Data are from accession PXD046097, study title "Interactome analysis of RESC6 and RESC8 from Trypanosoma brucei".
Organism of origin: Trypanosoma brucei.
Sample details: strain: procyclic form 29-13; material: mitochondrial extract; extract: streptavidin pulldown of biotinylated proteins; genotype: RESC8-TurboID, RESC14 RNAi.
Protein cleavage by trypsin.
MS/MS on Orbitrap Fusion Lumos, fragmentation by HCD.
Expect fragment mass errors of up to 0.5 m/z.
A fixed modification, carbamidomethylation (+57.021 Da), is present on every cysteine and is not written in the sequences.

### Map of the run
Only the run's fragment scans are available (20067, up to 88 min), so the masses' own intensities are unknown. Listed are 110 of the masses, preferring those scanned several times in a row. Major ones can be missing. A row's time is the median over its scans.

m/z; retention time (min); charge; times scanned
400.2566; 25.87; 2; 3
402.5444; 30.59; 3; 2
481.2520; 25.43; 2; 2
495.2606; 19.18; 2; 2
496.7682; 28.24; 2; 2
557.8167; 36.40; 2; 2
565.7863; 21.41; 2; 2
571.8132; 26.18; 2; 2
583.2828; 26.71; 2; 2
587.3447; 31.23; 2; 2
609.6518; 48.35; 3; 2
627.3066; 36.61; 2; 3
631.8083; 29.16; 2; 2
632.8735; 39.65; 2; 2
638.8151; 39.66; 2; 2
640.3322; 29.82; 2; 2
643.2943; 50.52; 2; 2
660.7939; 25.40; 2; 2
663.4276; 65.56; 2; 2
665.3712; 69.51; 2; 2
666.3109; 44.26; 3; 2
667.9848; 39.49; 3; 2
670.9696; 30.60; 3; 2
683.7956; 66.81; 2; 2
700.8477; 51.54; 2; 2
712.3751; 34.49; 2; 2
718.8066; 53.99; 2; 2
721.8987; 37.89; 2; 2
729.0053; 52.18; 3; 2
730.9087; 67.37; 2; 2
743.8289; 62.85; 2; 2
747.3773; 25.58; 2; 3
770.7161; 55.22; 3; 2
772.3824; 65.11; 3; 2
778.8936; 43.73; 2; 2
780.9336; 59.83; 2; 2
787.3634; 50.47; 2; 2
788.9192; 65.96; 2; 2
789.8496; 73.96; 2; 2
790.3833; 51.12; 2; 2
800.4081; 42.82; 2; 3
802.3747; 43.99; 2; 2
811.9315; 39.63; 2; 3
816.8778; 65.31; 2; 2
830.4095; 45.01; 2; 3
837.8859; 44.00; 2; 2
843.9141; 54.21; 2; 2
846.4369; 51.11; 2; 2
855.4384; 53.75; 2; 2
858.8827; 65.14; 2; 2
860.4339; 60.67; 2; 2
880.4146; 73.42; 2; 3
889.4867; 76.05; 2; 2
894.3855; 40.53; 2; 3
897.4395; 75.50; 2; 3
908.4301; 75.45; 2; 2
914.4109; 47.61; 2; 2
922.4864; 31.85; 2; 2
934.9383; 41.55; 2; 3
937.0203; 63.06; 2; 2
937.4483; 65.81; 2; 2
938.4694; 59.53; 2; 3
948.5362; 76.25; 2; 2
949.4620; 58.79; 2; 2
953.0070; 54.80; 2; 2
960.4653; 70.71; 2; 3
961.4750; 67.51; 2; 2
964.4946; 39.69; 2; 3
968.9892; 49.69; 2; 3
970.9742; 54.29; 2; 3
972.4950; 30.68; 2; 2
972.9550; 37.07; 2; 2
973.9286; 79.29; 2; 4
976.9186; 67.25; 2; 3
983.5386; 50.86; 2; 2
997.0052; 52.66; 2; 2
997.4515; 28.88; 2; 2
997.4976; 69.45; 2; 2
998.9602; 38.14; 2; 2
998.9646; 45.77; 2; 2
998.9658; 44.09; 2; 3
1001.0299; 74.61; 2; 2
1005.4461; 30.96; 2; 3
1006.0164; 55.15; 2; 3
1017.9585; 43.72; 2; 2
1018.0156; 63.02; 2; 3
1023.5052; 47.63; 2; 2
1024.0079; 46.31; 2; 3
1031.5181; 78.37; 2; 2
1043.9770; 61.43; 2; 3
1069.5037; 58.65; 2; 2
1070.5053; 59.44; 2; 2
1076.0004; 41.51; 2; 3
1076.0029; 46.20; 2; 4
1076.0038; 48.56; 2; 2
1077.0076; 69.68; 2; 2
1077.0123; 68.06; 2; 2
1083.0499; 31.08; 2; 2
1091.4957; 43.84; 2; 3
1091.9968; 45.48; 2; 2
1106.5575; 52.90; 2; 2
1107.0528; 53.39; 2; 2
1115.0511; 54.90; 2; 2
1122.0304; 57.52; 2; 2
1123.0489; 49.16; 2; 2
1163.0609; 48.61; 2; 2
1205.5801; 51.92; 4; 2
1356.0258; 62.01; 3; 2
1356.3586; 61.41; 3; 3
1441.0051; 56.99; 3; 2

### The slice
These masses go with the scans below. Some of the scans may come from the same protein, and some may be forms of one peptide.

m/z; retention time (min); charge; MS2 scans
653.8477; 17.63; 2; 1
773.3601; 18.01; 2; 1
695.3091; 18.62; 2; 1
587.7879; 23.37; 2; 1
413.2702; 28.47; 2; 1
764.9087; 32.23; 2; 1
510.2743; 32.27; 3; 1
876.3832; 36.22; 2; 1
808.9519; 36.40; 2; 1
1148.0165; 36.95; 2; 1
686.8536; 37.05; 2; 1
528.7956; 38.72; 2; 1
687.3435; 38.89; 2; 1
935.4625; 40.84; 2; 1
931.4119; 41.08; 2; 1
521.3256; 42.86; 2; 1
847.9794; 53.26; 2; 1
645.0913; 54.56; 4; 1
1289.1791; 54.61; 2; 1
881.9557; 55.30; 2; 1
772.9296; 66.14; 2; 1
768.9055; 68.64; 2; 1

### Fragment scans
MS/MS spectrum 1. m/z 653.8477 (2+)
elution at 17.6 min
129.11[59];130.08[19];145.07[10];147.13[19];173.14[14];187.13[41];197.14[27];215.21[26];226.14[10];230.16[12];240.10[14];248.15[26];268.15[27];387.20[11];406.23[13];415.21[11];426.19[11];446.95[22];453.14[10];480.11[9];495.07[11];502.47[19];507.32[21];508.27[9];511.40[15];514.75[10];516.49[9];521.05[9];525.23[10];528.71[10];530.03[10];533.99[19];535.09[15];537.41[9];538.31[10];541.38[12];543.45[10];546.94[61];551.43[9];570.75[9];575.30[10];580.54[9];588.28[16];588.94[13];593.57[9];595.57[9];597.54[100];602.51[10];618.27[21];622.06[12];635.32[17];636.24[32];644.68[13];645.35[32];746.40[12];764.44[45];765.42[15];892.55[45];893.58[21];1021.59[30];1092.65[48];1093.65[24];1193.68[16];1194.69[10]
Sequence: ITAEKEQTSATK (prob. 99%)
Assigned peaks: 129.11 is y1-H2O, 147.13 is y1, 187.13 is a2, 197.14 is b2-H2O, 215.21 is b2, 248.15 is y2, 268.15 is b3-H2O, 387.20 is a4, 406.23 is y4, 415.21 is b4, 446.95 is y8++, 507.32 is y5, 508.27 is y5 isotope, 511.40 is y9++, 543.45 is b5, 546.94 is y10++, 597.54 is y11++, 635.32 is y6, 746.40 is y7-H2O, 764.44 is y7, 765.42 is y7 isotope, 892.55 is y8, 893.58 is y8 isotope, 1021.59 is y9, 1092.65 is y10, 1093.65 is y10 isotope, 1193.68 is y11, 1194.69 is y11 isotope

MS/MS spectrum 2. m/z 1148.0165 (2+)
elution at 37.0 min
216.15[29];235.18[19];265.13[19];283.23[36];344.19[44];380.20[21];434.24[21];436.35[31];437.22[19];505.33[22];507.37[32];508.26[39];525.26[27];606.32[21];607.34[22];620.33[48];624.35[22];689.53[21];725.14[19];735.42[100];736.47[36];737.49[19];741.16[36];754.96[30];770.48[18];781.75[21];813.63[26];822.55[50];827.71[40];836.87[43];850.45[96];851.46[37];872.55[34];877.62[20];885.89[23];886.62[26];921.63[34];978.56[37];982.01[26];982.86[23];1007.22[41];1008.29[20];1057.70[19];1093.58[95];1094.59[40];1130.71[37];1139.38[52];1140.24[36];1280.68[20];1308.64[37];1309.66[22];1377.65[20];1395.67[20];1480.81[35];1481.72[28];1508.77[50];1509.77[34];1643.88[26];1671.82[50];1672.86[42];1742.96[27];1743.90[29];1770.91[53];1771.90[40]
Sequence: YNRADDDKDSQSLYVAGNTY (prob. 99%)
Assigned peaks: 265.13 is y2-H2O, 283.23 is y2, 380.20 is y3-NH3, 434.24 is b3, 505.33 is b4, 508.26 is y5-NH3, 525.26 is y5, 606.32 is y6-H2O, 607.34 is y6-NH3, 620.33 is b5, 624.35 is y6, 735.42 is b6, 736.47 is b6 isotope, 754.96 is b13++, 770.48 is y7-NH3, 850.45 is b7, 851.46 is b7 isotope, 921.63 is b16++, 978.56 is b8, 1007.22 is b18++, 1057.70 is b19++ or y19-H2O++, 1093.58 is b9, 1094.59 is b9 isotope, 1139.38 is parent-H2O++, 1280.68 is a11, 1308.64 is b11, 1309.66 is b11 isotope, 1377.65 is b12-H2O, 1395.67 is b12, 1508.77 is b13, 1509.77 is b13 isotope, 1671.82 is b14, 1672.86 is b14 isotope, 1770.91 is b15, 1771.90 is b15 isotope

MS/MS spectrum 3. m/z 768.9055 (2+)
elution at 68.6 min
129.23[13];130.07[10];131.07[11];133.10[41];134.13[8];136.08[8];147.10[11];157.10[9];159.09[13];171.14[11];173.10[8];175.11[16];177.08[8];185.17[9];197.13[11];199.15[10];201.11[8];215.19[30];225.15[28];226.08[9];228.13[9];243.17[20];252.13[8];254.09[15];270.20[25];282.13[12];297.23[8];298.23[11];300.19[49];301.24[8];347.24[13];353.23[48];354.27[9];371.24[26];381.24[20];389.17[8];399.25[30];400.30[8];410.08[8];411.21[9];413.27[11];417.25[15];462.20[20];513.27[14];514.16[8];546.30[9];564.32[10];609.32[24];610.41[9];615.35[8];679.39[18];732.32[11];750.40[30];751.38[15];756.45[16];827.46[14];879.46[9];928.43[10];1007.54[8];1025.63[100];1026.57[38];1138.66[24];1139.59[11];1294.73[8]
Sequence: ELGVIPTAFFDAEK (prob. 99%)
Assigned peaks: 129.23 is y1-H2O, 147.10 is y1, 215.19 is a2, 225.15 is b2-H2O, 243.17 is b2, 282.13 is b3-H2O, 300.19 is b3, 347.24 is y3, 371.24 is a4, 381.24 is b4-H2O, 399.25 is b4, 400.30 is b4 isotope, 462.20 is y4, 513.27 is y9++, 609.32 is y5 or b6, 756.45 is y6, 827.46 is y7, 928.43 is y8, 1007.54 is y9-H2O, 1025.63 is y9, 1026.57 is y9 isotope, 1138.66 is y10, 1139.59 is y10 isotope, 1294.73 is y12

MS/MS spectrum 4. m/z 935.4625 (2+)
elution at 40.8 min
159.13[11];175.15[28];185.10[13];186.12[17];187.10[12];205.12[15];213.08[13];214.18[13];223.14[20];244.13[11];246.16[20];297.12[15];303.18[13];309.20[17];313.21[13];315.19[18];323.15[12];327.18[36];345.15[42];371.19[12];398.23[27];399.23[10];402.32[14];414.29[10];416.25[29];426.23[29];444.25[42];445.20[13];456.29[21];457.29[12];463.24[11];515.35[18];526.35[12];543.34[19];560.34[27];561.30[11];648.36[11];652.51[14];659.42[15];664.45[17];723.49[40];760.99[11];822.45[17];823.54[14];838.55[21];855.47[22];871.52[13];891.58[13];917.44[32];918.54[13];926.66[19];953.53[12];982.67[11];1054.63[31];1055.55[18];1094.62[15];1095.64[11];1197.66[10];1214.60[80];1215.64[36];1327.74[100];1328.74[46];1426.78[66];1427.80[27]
Sequence: ETNVVLCTDDAHLVQR (prob. 99%)
Assigned peaks: 175.15 is y1, 213.08 is b2-H2O, 303.18 is y2, 327.18 is b3-H2O, 345.15 is b3, 402.32 is y3, 416.25 is a4, 426.23 is b4-H2O, 444.25 is b4, 445.20 is b4 isotope, 515.35 is y4, 526.35 is b5-NH3, 543.34 is b5, 652.51 is y5, 664.45 is y11++, 723.49 is y6, 838.55 is y7, 917.44 is b8, 918.54 is b8 isotope, 926.66 is parent-H2O++, 953.53 is y8, 1054.63 is y9, 1055.55 is y9 isotope, 1214.60 is y10, 1215.64 is y10 isotope, 1327.74 is y11, 1328.74 is y11 isotope, 1426.78 is y12, 1427.80 is y12 isotope

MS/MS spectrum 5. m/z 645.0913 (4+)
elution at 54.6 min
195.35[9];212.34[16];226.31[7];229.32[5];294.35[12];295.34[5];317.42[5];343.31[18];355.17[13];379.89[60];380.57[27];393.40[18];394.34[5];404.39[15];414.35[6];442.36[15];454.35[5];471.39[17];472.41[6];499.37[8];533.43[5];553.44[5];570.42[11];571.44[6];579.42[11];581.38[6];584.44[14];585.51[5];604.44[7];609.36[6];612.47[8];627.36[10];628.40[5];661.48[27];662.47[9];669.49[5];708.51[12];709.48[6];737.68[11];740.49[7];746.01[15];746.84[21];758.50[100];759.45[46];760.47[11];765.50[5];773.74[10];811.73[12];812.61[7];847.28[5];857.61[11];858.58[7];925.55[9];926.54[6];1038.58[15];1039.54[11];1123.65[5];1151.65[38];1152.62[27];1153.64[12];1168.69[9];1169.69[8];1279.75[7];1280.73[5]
Sequence: HGVVWEGCLLKPNMVVPGAESGLK (prob. 99%)
Assigned peaks: 294.35 is b3, 317.42 is y3, 379.89 is y8++, 393.40 is b4, 394.34 is b4 isotope, 404.39 is y4, 533.43 is y5, 579.42 is b5, 604.44 is y6, 661.48 is y7, 662.47 is y7 isotope, 708.51 is b6, 709.48 is b6 isotope, 740.49 is y8-H2O, 746.01 is b13++, 758.50 is y8, 759.45 is y8 isotope, 765.50 is b7, 773.74 is b22+++, 811.73 is b14++, 857.61 is y9, 858.58 is y9 isotope, 925.55 is b8, 926.54 is b8 isotope, 1038.58 is b9, 1039.54 is b9 isotope, 1123.65 is a10, 1151.65 is b10, 1152.62 is b10 isotope, 1279.75 is b11

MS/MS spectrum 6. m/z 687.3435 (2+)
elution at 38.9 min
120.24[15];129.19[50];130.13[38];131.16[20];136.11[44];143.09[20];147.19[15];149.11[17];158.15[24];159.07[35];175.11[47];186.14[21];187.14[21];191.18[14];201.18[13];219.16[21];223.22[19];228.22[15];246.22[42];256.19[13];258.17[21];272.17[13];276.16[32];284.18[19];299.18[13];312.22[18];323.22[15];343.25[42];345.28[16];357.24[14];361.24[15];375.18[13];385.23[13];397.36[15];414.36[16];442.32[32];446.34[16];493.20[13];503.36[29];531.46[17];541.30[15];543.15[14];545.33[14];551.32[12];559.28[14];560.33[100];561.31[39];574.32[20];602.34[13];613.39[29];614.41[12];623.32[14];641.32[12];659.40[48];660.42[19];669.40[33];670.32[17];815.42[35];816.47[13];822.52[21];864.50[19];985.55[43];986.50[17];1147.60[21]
Sequence: FAGIGLSN(deam)TAEHR (prob. 70%)
Assigned peaks: 158.15 is y1-NH3, 175.11 is y1, 191.18 is a2, 201.18 is b2-H2O, 219.16 is b2, 258.17 is b3-H2O, 276.16 is b3, 312.22 is y2, 361.24 is a4, 446.34 is b5, 559.28 is b6, 613.39 is y5, 614.41 is y5 isotope, 815.42 is y7, 816.47 is y7 isotope, 985.55 is y9, 986.50 is y9 isotope

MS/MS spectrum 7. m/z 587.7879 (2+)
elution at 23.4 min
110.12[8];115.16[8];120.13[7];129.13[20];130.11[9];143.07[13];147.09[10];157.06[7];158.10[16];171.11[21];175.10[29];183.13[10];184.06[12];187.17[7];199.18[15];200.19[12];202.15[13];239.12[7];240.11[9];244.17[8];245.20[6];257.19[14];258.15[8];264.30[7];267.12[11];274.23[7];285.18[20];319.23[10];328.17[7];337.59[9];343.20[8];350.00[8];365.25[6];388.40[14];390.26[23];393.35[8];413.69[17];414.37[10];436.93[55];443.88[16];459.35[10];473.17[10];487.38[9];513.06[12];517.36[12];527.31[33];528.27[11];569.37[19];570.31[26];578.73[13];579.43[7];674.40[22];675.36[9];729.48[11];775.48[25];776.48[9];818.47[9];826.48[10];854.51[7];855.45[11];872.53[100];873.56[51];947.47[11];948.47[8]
Sequence: GGSTPTFHAGSR (prob. 99%)
Assigned peaks: 110.12 is Imm-H, 115.16 is b2, 120.13 is Imm-F, 158.10 is y1-NH3, 175.10 is y1, 184.06 is b3-H2O, 202.15 is b3, 244.17 is y2-H2O, 285.18 is b4-H2O, 319.23 is y3, 388.40 is y7++, 390.26 is y4, 393.35 is b8++, 436.93 is y8++, 487.38 is y9++, 527.31 is y5, 528.27 is y5 isotope, 578.73 is parent-H2O++, 674.40 is y6, 675.36 is y6 isotope, 775.48 is y7, 776.48 is y7 isotope, 854.51 is y8-H2O, 855.45 is y8-NH3, 872.53 is y8, 873.56 is y8 isotope

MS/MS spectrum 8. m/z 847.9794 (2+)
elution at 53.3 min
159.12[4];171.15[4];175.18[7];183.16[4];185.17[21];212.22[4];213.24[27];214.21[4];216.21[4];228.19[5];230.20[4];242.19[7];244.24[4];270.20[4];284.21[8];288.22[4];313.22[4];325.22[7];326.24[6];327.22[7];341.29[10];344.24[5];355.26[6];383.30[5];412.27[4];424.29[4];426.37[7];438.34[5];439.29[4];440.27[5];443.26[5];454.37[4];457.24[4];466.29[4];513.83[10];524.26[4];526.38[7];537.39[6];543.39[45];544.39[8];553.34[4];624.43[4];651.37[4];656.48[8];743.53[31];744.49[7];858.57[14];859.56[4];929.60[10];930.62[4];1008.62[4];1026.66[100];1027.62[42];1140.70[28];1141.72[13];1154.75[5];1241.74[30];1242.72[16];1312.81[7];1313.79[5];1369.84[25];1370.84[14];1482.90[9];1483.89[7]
Sequence: VLLGATNPADSLPGTIR (prob. 99%)
Assigned peaks: 175.18 is y1, 185.17 is a2, 213.24 is b2, 270.20 is y2-H2O, 288.22 is y2, 383.30 is b4, 426.37 is a5, 454.37 is b5, 513.83 is y10++, 526.38 is y5-NH3, 537.39 is b6-H2O, 543.39 is y5, 544.39 is y5 isotope, 656.48 is y6, 743.53 is y7, 744.49 is y7 isotope, 858.57 is y8, 859.56 is y8 isotope, 929.60 is y9, 930.62 is y9 isotope, 1008.62 is y10-H2O, 1026.66 is y10, 1027.62 is y10 isotope, 1140.70 is y11, 1141.72 is y11 isotope, 1241.74 is y12, 1242.72 is y12 isotope, 1312.81 is y13, 1313.79 is y13 isotope, 1369.84 is y14, 1370.84 is y14 isotope, 1482.90 is y15, 1483.89 is y15 isotope

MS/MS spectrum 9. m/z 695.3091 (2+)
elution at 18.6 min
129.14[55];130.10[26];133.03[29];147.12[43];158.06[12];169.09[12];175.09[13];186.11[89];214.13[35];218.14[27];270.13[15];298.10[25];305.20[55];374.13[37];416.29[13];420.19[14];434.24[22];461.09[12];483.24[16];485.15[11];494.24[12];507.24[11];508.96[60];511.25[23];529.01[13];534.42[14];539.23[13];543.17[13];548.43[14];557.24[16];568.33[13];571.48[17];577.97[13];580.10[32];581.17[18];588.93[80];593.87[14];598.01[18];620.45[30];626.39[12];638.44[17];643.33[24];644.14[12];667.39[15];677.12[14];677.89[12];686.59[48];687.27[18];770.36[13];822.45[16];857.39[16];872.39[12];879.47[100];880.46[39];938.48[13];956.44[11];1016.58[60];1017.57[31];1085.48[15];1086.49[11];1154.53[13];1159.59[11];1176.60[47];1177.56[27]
Sequence: NVCHGSDSVESAK (prob. 99%)
Assigned peaks: 129.14 is y1-H2O, 147.12 is y1, 186.11 is a2, 214.13 is b2, 218.14 is y2, 305.20 is y3, 374.13 is b3, 434.24 is y4, 483.24 is a4, 494.24 is b4-NH3, 508.96 is y10++, 511.25 is b4, 568.33 is b5, 588.93 is y11++, 620.45 is y6, 638.44 is y12++, 686.59 is parent-H2O++, 770.36 is b7, 822.45 is y8, 857.39 is b8, 879.47 is y9, 880.46 is y9 isotope, 938.48 is b9-H2O, 956.44 is b9, 1016.58 is y10, 1017.57 is y10 isotope, 1085.48 is b10, 1086.49 is b10 isotope, 1154.53 is b11-H2O, 1176.60 is y11, 1177.56 is y11 isotope

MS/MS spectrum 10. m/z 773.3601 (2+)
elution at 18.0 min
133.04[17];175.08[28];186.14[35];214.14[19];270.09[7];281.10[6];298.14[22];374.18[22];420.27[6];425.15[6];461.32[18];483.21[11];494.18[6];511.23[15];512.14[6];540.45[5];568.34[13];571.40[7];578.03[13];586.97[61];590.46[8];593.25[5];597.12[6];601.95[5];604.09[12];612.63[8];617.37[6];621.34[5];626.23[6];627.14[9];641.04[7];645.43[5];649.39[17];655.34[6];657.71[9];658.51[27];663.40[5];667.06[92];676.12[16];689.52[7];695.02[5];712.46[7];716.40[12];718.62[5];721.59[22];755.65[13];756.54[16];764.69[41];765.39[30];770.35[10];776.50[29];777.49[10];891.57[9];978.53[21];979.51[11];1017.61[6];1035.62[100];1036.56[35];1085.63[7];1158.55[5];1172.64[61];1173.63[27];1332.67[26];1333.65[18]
Against scan 9, the neutral mass is about 156.10 Da heavier. The peaks in common include that scan's b2, b3, b4, b5, b7 and b10. Shifted by that mass: that scan's y3 to 461.32 (y4 here), y4 to 590.46 (y5 here), y6 to 776.50 (y7 here), y8 to 978.53 (y9 here), y9 to 1035.62 (y10 here).
Sequence: NVCHGSDSVESAKR (prob. 99%)
Assigned peaks: 175.08 is y1, 186.14 is a2, 214.14 is b2, 374.18 is b3, 461.32 is y4, 483.21 is a4, 494.18 is b4-NH3, 511.23 is b4, 512.14 is b4 isotope, 568.34 is b5, 586.97 is y11++ or b11++, 590.46 is y5, 655.34 is b6, 667.06 is y12++, 689.52 is y6, 716.40 is y13++, 764.69 is parent-H2O++, 770.35 is b7, 776.50 is y7, 777.49 is y7 isotope, 891.57 is y8, 978.53 is y9, 979.51 is y9 isotope, 1017.61 is y10-H2O, 1035.62 is y10, 1036.56 is y10 isotope, 1085.63 is b10, 1172.64 is y11, 1173.63 is y11 isotope, 1332.67 is y12, 1333.65 is y12 isotope

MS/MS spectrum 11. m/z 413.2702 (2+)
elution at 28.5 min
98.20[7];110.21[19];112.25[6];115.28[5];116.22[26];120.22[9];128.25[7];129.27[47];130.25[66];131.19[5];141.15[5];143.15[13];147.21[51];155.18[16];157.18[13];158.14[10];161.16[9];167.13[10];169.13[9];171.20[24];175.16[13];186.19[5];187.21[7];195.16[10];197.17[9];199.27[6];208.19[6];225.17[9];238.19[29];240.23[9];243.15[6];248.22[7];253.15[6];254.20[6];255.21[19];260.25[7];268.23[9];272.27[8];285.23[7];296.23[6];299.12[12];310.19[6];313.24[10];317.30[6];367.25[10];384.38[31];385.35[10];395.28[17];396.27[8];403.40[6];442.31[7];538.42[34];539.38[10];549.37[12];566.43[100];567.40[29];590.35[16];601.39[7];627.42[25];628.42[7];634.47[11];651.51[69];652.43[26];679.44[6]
Sequence: RGVVPGIK (prob. 50%)
Assigned peaks: 129.27 is a1 or y1-H2O, 147.21 is y1, 186.19 is a2, 197.17 is b2-NH3, 243.15 is y2-NH3, 260.25 is y2, 285.23 is a3, 296.23 is b3-NH3, 299.12 is y3-H2O, 313.24 is b3, 317.30 is y3, 395.28 is b4-NH3, 549.37 is b6-NH3, 566.43 is b6, 567.40 is b6 isotope, 679.44 is b7

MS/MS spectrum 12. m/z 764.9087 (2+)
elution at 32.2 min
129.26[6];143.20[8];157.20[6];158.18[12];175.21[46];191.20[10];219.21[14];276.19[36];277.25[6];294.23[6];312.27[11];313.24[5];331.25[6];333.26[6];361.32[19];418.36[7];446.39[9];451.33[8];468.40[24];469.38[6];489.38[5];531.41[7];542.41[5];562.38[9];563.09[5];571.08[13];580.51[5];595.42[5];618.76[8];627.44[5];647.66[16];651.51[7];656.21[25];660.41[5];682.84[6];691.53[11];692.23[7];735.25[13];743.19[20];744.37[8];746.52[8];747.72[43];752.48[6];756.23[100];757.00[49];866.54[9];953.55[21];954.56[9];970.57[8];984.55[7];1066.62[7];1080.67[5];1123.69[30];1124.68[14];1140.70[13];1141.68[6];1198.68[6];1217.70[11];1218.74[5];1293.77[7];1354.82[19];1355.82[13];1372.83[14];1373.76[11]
Sequence: FAGIGLSNTAEHRR (prob. 99%)
Assigned peaks: 157.20 is y1-H2O, 158.18 is y1-NH3, 175.21 is y1, 191.20 is a2, 219.21 is b2, 276.19 is b3, 331.25 is y2, 361.32 is a4, 418.36 is a5, 446.39 is b5, 451.33 is y3-NH3, 468.40 is y3, 469.38 is y3 isotope, 531.41 is a6, 571.08 is y10++, 580.51 is y4-NH3, 627.44 is y11++, 651.51 is y5-NH3, 656.21 is y12++, 691.53 is y13++, 752.48 is y6-NH3, 756.23 is parent-H2O++, 866.54 is y7-NH3, 953.55 is y8-NH3, 954.56 is y8-NH3 isotope, 970.57 is y8, 1066.62 is y9-NH3, 1123.69 is y10-NH3, 1124.68 is y10-NH3 isotope, 1140.70 is y10, 1141.68 is y10 isotope, 1198.68 is b12, 1293.77 is y12-NH3, 1354.82 is b13, 1355.82 is b13 isotope

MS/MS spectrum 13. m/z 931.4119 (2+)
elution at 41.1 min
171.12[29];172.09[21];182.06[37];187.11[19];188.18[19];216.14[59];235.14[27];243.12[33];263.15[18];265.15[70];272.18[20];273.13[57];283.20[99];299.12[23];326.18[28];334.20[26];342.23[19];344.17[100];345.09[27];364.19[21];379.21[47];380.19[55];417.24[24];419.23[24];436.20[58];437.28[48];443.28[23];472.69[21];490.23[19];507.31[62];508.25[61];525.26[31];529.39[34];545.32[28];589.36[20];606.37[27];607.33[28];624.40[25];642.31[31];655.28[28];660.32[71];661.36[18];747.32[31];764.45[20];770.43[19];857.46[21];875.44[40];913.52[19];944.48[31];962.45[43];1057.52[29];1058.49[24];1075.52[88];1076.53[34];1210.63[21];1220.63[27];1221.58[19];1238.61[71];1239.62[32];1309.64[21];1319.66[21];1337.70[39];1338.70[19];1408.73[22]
Compared with scan 2, this peptide measures about 433.21 Da lighter. Recurring here: that scan's y2, y5 and y6. Shifted by that mass: that scan's b5 to 187.11 (b2 here), b7 to 417.24 (b4 here), b8 to 545.32 (b5 here), b9 to 660.32 (b6 here), b11 to 875.44 (b8 here).
Sequence: ADDDKDSQSLYVAGNTY (prob. 99%)
Assigned peaks: 182.06 is y1, 187.11 is b2, 283.20 is y2, 380.19 is y3-NH3, 417.24 is b4, 507.31 is y5-H2O, 525.26 is y5, 545.32 is b5, 606.37 is y6-H2O, 607.33 is y6-NH3, 624.40 is y6, 642.31 is b6-H2O, 660.32 is b6, 661.36 is b6 isotope, 747.32 is b7, 770.43 is y7-NH3, 857.46 is b8-H2O, 875.44 is b8, 962.45 is b9, 1057.52 is b10-H2O, 1075.52 is b10, 1076.53 is b10 isotope, 1210.63 is a11, 1220.63 is b11-H2O, 1238.61 is b11, 1239.62 is b11 isotope, 1309.64 is a12, 1319.66 is b12-H2O, 1337.70 is b12, 1338.70 is b12 isotope, 1408.73 is b13

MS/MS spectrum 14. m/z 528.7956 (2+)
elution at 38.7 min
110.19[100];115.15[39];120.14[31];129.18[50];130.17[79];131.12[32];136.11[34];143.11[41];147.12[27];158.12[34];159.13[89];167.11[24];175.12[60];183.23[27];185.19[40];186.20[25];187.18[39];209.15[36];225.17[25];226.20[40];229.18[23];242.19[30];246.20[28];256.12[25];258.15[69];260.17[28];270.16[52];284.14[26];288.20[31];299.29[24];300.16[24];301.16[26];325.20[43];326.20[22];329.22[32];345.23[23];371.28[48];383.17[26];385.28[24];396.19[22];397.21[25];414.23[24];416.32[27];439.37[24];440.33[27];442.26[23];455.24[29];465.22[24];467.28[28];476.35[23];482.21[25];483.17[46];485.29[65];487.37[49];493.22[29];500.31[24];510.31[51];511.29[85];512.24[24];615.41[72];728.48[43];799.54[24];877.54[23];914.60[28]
Sequence: AADALQAAGLR (prob. 99%)
Assigned peaks: 115.15 is a2, 143.11 is b2, 175.12 is y1, 258.15 is b3, 270.16 is y2-H2O, 288.20 is y2, 301.16 is a4, 329.22 is b4, 345.23 is y3, 414.23 is a5, 416.32 is y4, 442.26 is b5, 487.37 is y5, 493.22 is y10++, 615.41 is y6, 728.48 is y7, 799.54 is y8, 914.60 is y9

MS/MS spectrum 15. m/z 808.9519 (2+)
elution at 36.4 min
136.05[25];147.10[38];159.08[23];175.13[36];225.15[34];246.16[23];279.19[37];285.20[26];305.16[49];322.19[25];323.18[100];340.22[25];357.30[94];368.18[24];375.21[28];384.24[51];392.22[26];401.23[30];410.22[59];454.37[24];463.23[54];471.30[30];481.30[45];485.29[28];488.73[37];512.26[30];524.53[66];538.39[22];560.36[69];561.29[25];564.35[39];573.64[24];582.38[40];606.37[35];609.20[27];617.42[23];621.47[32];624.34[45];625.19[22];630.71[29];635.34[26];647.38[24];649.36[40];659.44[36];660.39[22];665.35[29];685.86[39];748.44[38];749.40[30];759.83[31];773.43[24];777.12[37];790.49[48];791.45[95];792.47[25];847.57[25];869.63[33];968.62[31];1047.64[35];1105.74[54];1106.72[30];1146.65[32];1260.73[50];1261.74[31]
Sequence: VFHQHVVEAVNPLK (prob. 99%)
Assigned peaks: 147.10 is y1, 340.22 is y3-NH3, 357.30 is y3, 384.24 is b3, 454.37 is y4-NH3, 471.30 is y4, 485.29 is y9++, 512.26 is b4, 524.53 is b9++, 617.42 is y11++, 649.36 is b5, 685.86 is y12++, 748.44 is b6, 847.57 is b7, 869.63 is y8, 968.62 is y9, 1047.64 is b9, 1105.74 is y10, 1106.72 is y10 isotope, 1146.65 is b10, 1260.73 is b11, 1261.74 is b11 isotope

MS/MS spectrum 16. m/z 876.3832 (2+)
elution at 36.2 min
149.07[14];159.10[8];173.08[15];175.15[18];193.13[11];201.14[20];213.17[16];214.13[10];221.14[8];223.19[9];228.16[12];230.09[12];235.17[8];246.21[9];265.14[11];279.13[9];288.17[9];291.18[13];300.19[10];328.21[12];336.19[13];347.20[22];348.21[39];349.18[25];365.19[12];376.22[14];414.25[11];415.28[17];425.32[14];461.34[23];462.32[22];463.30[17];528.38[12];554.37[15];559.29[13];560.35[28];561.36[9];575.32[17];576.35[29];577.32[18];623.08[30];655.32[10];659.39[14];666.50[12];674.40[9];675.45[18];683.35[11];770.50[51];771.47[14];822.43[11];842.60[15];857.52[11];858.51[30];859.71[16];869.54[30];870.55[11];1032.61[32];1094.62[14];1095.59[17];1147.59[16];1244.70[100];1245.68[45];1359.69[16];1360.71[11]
Sequence: GDGYDPDYVSEEHLR (prob. 99%)
Assigned peaks: 173.08 is b2, 175.15 is y1, 230.09 is b3, 288.17 is y2, 365.19 is a4, 425.32 is y3, 554.37 is y4, 623.08 is y10++, 683.35 is y5, 770.50 is y6, 771.47 is y6 isotope, 869.54 is y7, 870.55 is y7 isotope, 1032.61 is y8, 1147.59 is y9, 1244.70 is y10, 1245.68 is y10 isotope, 1359.69 is y11, 1360.71 is y11 isotope

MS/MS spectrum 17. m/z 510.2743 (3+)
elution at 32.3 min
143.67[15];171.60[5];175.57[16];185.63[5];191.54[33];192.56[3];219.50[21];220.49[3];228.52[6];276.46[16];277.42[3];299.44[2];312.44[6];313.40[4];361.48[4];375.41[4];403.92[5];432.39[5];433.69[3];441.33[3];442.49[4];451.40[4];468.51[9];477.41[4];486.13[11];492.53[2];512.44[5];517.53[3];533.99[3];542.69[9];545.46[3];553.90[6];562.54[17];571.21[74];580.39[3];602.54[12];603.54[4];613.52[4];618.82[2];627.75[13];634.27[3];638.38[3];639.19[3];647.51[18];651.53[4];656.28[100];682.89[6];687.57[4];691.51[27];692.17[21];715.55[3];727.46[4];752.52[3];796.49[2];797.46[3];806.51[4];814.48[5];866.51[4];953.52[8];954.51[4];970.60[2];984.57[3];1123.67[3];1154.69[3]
Same neutral mass as scan 12, in a different charge state and at about the same time. Shared peaks include scan 12's b2, b3, y1, y3, y10++, y11++, y12++ and y13++.
Sequence: FAGIGLSNTAEHRR (prob. 80%) / RFAGIGLSNTAEHR (prob. 20%)
Assigned peaks for the leading candidate: 175.57 is y1, 191.54 is a2, 219.50 is b2, 276.46 is b3, 442.49 is y7++, 468.51 is y3, 486.13 is y8++, 542.69 is y9++, 571.21 is y10++, 627.75 is y11++, 656.28 is y12++, 691.51 is y13++

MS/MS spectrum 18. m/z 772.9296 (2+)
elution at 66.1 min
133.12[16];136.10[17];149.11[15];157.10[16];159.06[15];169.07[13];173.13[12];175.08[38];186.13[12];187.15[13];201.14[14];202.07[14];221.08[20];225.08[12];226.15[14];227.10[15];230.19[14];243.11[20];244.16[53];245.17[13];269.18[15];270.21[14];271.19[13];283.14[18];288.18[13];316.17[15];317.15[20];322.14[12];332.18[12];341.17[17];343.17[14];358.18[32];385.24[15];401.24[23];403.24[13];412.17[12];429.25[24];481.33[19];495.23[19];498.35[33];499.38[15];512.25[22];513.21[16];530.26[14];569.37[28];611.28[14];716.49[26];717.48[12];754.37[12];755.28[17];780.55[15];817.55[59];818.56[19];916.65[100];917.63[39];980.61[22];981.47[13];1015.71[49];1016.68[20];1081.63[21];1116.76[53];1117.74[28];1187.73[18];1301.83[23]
Sequence: DQNATVVTFAPLLR (prob. 99%)
Assigned peaks: 157.10 is y1-H2O, 175.08 is y1, 226.15 is b2-H2O, 227.10 is b2-NH3, 244.16 is b2, 288.18 is y2, 341.17 is b3-NH3, 358.18 is b3, 401.24 is y3 or a4, 412.17 is b4-NH3, 429.25 is b4, 481.33 is y4-NH3, 498.35 is y4, 499.38 is y4 isotope, 512.25 is b5-H2O, 530.26 is b5, 569.37 is y5, 611.28 is b6-H2O, 716.49 is y6, 717.48 is y6 isotope, 817.55 is y7, 818.56 is y7 isotope, 916.65 is y8, 917.63 is y8 isotope, 1015.71 is y9, 1016.68 is y9 isotope, 1116.76 is y10, 1117.74 is y10 isotope, 1187.73 is y11, 1301.83 is y12

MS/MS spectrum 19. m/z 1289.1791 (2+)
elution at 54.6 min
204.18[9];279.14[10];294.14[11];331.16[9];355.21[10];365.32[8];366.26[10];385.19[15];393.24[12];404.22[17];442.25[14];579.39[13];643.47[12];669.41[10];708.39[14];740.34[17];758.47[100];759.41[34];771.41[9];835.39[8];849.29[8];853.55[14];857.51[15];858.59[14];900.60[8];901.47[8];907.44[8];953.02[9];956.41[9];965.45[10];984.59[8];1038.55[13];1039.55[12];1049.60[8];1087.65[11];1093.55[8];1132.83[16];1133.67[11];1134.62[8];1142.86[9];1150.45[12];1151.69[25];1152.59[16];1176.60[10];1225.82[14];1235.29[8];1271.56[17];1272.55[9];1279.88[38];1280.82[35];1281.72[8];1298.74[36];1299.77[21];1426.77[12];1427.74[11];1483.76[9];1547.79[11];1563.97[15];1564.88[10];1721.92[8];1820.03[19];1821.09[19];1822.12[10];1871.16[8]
Same neutral mass as scan 5, in a different charge state and at about the same time. The peaks in common include scan 5's b4, b5, b6, b9, b10, y4, y8 and y9.
Sequence: HGVVWEGCLLKPNMVVPGAESGLK (prob. 99%)
Assigned peaks: 294.14 is b3, 365.32 is a4, 393.24 is b4, 404.22 is y4, 579.39 is b5, 643.47 is y7-H2O, 708.39 is b6, 758.47 is y8, 759.41 is y8 isotope, 857.51 is y9, 907.44 is b8-H2O, 1038.55 is b9, 1087.65 is y11, 1142.86 is y21++, 1151.69 is b10, 1152.59 is b10 isotope, 1298.74 is y13, 1299.77 is y13 isotope, 1426.77 is y14, 1427.74 is y14 isotope, 1820.03 is b16, 1821.09 is b16 isotope

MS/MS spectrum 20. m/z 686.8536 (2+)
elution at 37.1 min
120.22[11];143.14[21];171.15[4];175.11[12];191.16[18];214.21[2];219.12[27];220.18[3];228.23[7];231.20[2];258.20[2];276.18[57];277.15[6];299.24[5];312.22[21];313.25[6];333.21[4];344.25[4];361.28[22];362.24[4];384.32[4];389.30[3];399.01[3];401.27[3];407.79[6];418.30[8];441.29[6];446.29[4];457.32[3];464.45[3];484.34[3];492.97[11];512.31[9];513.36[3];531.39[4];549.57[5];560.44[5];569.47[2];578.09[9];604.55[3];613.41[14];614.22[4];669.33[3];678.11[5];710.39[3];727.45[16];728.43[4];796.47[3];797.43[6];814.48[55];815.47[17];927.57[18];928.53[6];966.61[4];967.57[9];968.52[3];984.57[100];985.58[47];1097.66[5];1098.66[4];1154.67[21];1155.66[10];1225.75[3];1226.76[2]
Against scan 12, the neutral mass is about 156.11 Da lighter. Recurring here: that scan's b2, b3, b5 and y1. Moved by the same mass, divided by the ion's charge: that scan's y3 to 312.22 (y2 here), y8 to 814.48 (y7 here), y10 to 984.57 (y9 here), y10++ to 492.97 (y9++ here), y12++ to 578.09 (y11++ here).
Sequence: FAGIGLSNTAEHR (prob. 99%)
Assigned peaks: 175.11 is y1, 191.16 is a2, 219.12 is b2, 258.20 is b3-H2O, 276.18 is b3, 312.22 is y2, 361.28 is a4, 389.30 is b4, 407.79 is y7++, 418.30 is a5, 441.29 is y3, 446.29 is b5, 464.45 is y8++, 492.97 is y9++, 512.31 is y4, 513.36 is y4 isotope, 531.39 is a6, 578.09 is y11++, 613.41 is y5, 614.22 is y5 isotope, 678.11 is parent-H2O++, 710.39 is y6-NH3, 727.45 is y6, 728.43 is y6 isotope, 796.47 is y7-H2O, 797.43 is y7-NH3, 814.48 is y7, 815.47 is y7 isotope, 927.57 is y8, 928.53 is y8 isotope, 966.61 is y9-H2O, 967.57 is y9-NH3, 968.52 is y9-NH3 isotope, 984.57 is y9, 985.58 is y9 isotope, 1097.66 is y10, 1098.66 is y10 isotope, 1154.67 is y11, 1155.66 is y11 isotope, 1225.75 is y12, 1226.76 is y12 isotope

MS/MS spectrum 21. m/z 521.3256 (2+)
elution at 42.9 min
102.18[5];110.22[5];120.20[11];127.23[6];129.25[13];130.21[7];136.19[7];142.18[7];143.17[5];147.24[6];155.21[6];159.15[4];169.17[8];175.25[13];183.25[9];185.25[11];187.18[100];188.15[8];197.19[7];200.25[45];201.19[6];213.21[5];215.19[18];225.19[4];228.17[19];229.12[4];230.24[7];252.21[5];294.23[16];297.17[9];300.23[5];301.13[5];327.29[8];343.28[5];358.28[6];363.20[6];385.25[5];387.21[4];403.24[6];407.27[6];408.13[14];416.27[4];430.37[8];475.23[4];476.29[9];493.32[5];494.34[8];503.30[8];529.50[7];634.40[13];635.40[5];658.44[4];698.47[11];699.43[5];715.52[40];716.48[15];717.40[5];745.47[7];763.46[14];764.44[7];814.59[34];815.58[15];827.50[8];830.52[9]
Sequence: NLVGEIIKR (prob. 99%)
Assigned peaks: 175.25 is y1, 200.25 is a2, 228.17 is b2, 327.29 is b3, 408.13 is y7++, 416.27 is y3, 529.50 is y4, 658.44 is y5, 698.47 is y6-NH3, 699.43 is y6-NH3 isotope, 715.52 is y6, 716.48 is y6 isotope, 814.59 is y7, 815.58 is y7 isotope

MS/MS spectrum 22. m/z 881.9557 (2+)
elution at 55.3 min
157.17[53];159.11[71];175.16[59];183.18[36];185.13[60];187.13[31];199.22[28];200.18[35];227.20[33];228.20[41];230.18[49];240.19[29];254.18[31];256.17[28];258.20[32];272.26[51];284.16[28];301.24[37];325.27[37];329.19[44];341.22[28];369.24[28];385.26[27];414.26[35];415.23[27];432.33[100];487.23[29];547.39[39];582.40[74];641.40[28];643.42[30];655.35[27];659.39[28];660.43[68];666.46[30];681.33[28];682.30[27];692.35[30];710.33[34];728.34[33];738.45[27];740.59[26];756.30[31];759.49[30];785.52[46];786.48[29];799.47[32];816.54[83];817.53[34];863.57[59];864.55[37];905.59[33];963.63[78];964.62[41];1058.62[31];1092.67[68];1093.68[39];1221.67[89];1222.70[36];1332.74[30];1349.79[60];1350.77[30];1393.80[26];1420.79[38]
Sequence: AISAAQEEFGVIDGSIR (prob. 99%)
Assigned peaks: 157.17 is a2, 175.16 is y1, 185.13 is b2, 254.18 is b3-H2O, 272.26 is b3, 325.27 is b4-H2O, 414.26 is b5, 432.33 is y4, 547.39 is y5, 643.42 is a7 or y6-NH3, 660.43 is y6, 759.49 is y7, 816.54 is y8, 817.53 is y8 isotope, 963.63 is y9, 964.62 is y9 isotope, 1092.67 is y10, 1093.68 is y10 isotope, 1221.67 is y11, 1222.70 is y11 isotope, 1332.74 is y12-NH3, 1349.79 is y12, 1350.77 is y12 isotope, 1420.79 is y13

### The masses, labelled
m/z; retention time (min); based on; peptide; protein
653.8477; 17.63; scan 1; ITAEKEQTSATK; Tb04.2L9.800
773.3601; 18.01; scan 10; NVCHGSDSVESAKR; Nucleoside diphosphate kinase (Q381H3)
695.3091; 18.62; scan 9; NVCHGSDSVESAK; Nucleoside diphosphate kinase (Q381H3)
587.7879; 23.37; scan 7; GGSTPTFHAGSR; Tb07.22O10.120
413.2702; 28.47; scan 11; RGVVPGIK (uncertain); ALD, if the peptide is right
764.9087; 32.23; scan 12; FAGIGLSNTAEHRR; ALD
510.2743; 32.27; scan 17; FAGIGLSNTAEHRR (uncertain); ALD, if the peptide is right
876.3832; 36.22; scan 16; GDGYDPDYVSEEHLR; Tb07.22O10.120
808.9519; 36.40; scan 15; VFHQHVVEAVNPLK; Flavoprotein monooxygenase, putative (Q38ER6)
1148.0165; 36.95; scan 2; YNRADDDKDSQSLYVAGNTY; ALD
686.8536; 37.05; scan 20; FAGIGLSNTAEHR; ALD
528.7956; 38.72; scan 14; AADALQAAGLR; Flavoprotein monooxygenase, putative (Q38ER6)
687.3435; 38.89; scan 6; FAGIGLSN(deam)TAEHR (uncertain); ALD, if the peptide is right
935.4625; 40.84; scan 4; ETNVVLCTDDAHLVQR; Tb04.2L9.800
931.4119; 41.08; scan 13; ADDDKDSQSLYVAGNTY; ALD
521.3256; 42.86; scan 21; NLVGEIIKR; Nucleoside diphosphate kinase (Q381H3)
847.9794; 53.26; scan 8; VLLGATNPADSLPGTIR; Nucleoside diphosphate kinase (Q381H3)
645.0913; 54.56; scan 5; HGVVWEGCLLKPNMVVPGAESGLK; ALD
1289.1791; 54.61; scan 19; HGVVWEGCLLKPNMVVPGAESGLK; ALD
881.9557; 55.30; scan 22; AISAAQEEFGVIDGSIR; Tb05.45E22.820
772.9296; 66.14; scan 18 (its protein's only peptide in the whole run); DQNATVVTFAPLLR; Uncharacterized protein (Q38DE3) (rests on one peptide)
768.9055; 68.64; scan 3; ELGVIPTAFFDAEK; Tb05.45E22.820

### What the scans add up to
- Scans 1 and 4: 2 peptides of Uncharacterized protein (Tb04.2L9.800, Q581S8). These scans cover residues 301-312 and 685-700 of its 970 residues.
- Scans 2, 5, 12, 13, 19 and 20: 5 peptides of Fructose-bisphosphate aldolase, glycosomal (ALD, P07752). These scans cover residues 54-67, 230-253 and 353-372 of its 372 residues. Scans 6, 11 and 17 may belong here too.
- Scans 3 and 22: 2 peptides of adenylate cyclase (Tb05.45E22.820, Q57Z02). These scans cover residues 619-632 and 694-710 of its 845 residues.
- Scans 7 and 16: 2 peptides of Uncharacterized protein (Tb07.22O10.120, Q57XQ5). These scans cover residues 68-79 and 234-248 of its 266 residues.
- Scans 8, 9, 10 and 21: 4 peptides of Nucleoside diphosphate kinase (Tb11.01.7800, Q381H3). These scans cover residues 18-26, 88-104 and 114-127 of its 153 residues.
- Scans 14 and 15: 2 peptides of Flavoprotein monooxygenase, putative (Tb09.160.4910, Q38ER6). These scans cover residues 130-140 and 205-218 of its 595 residues.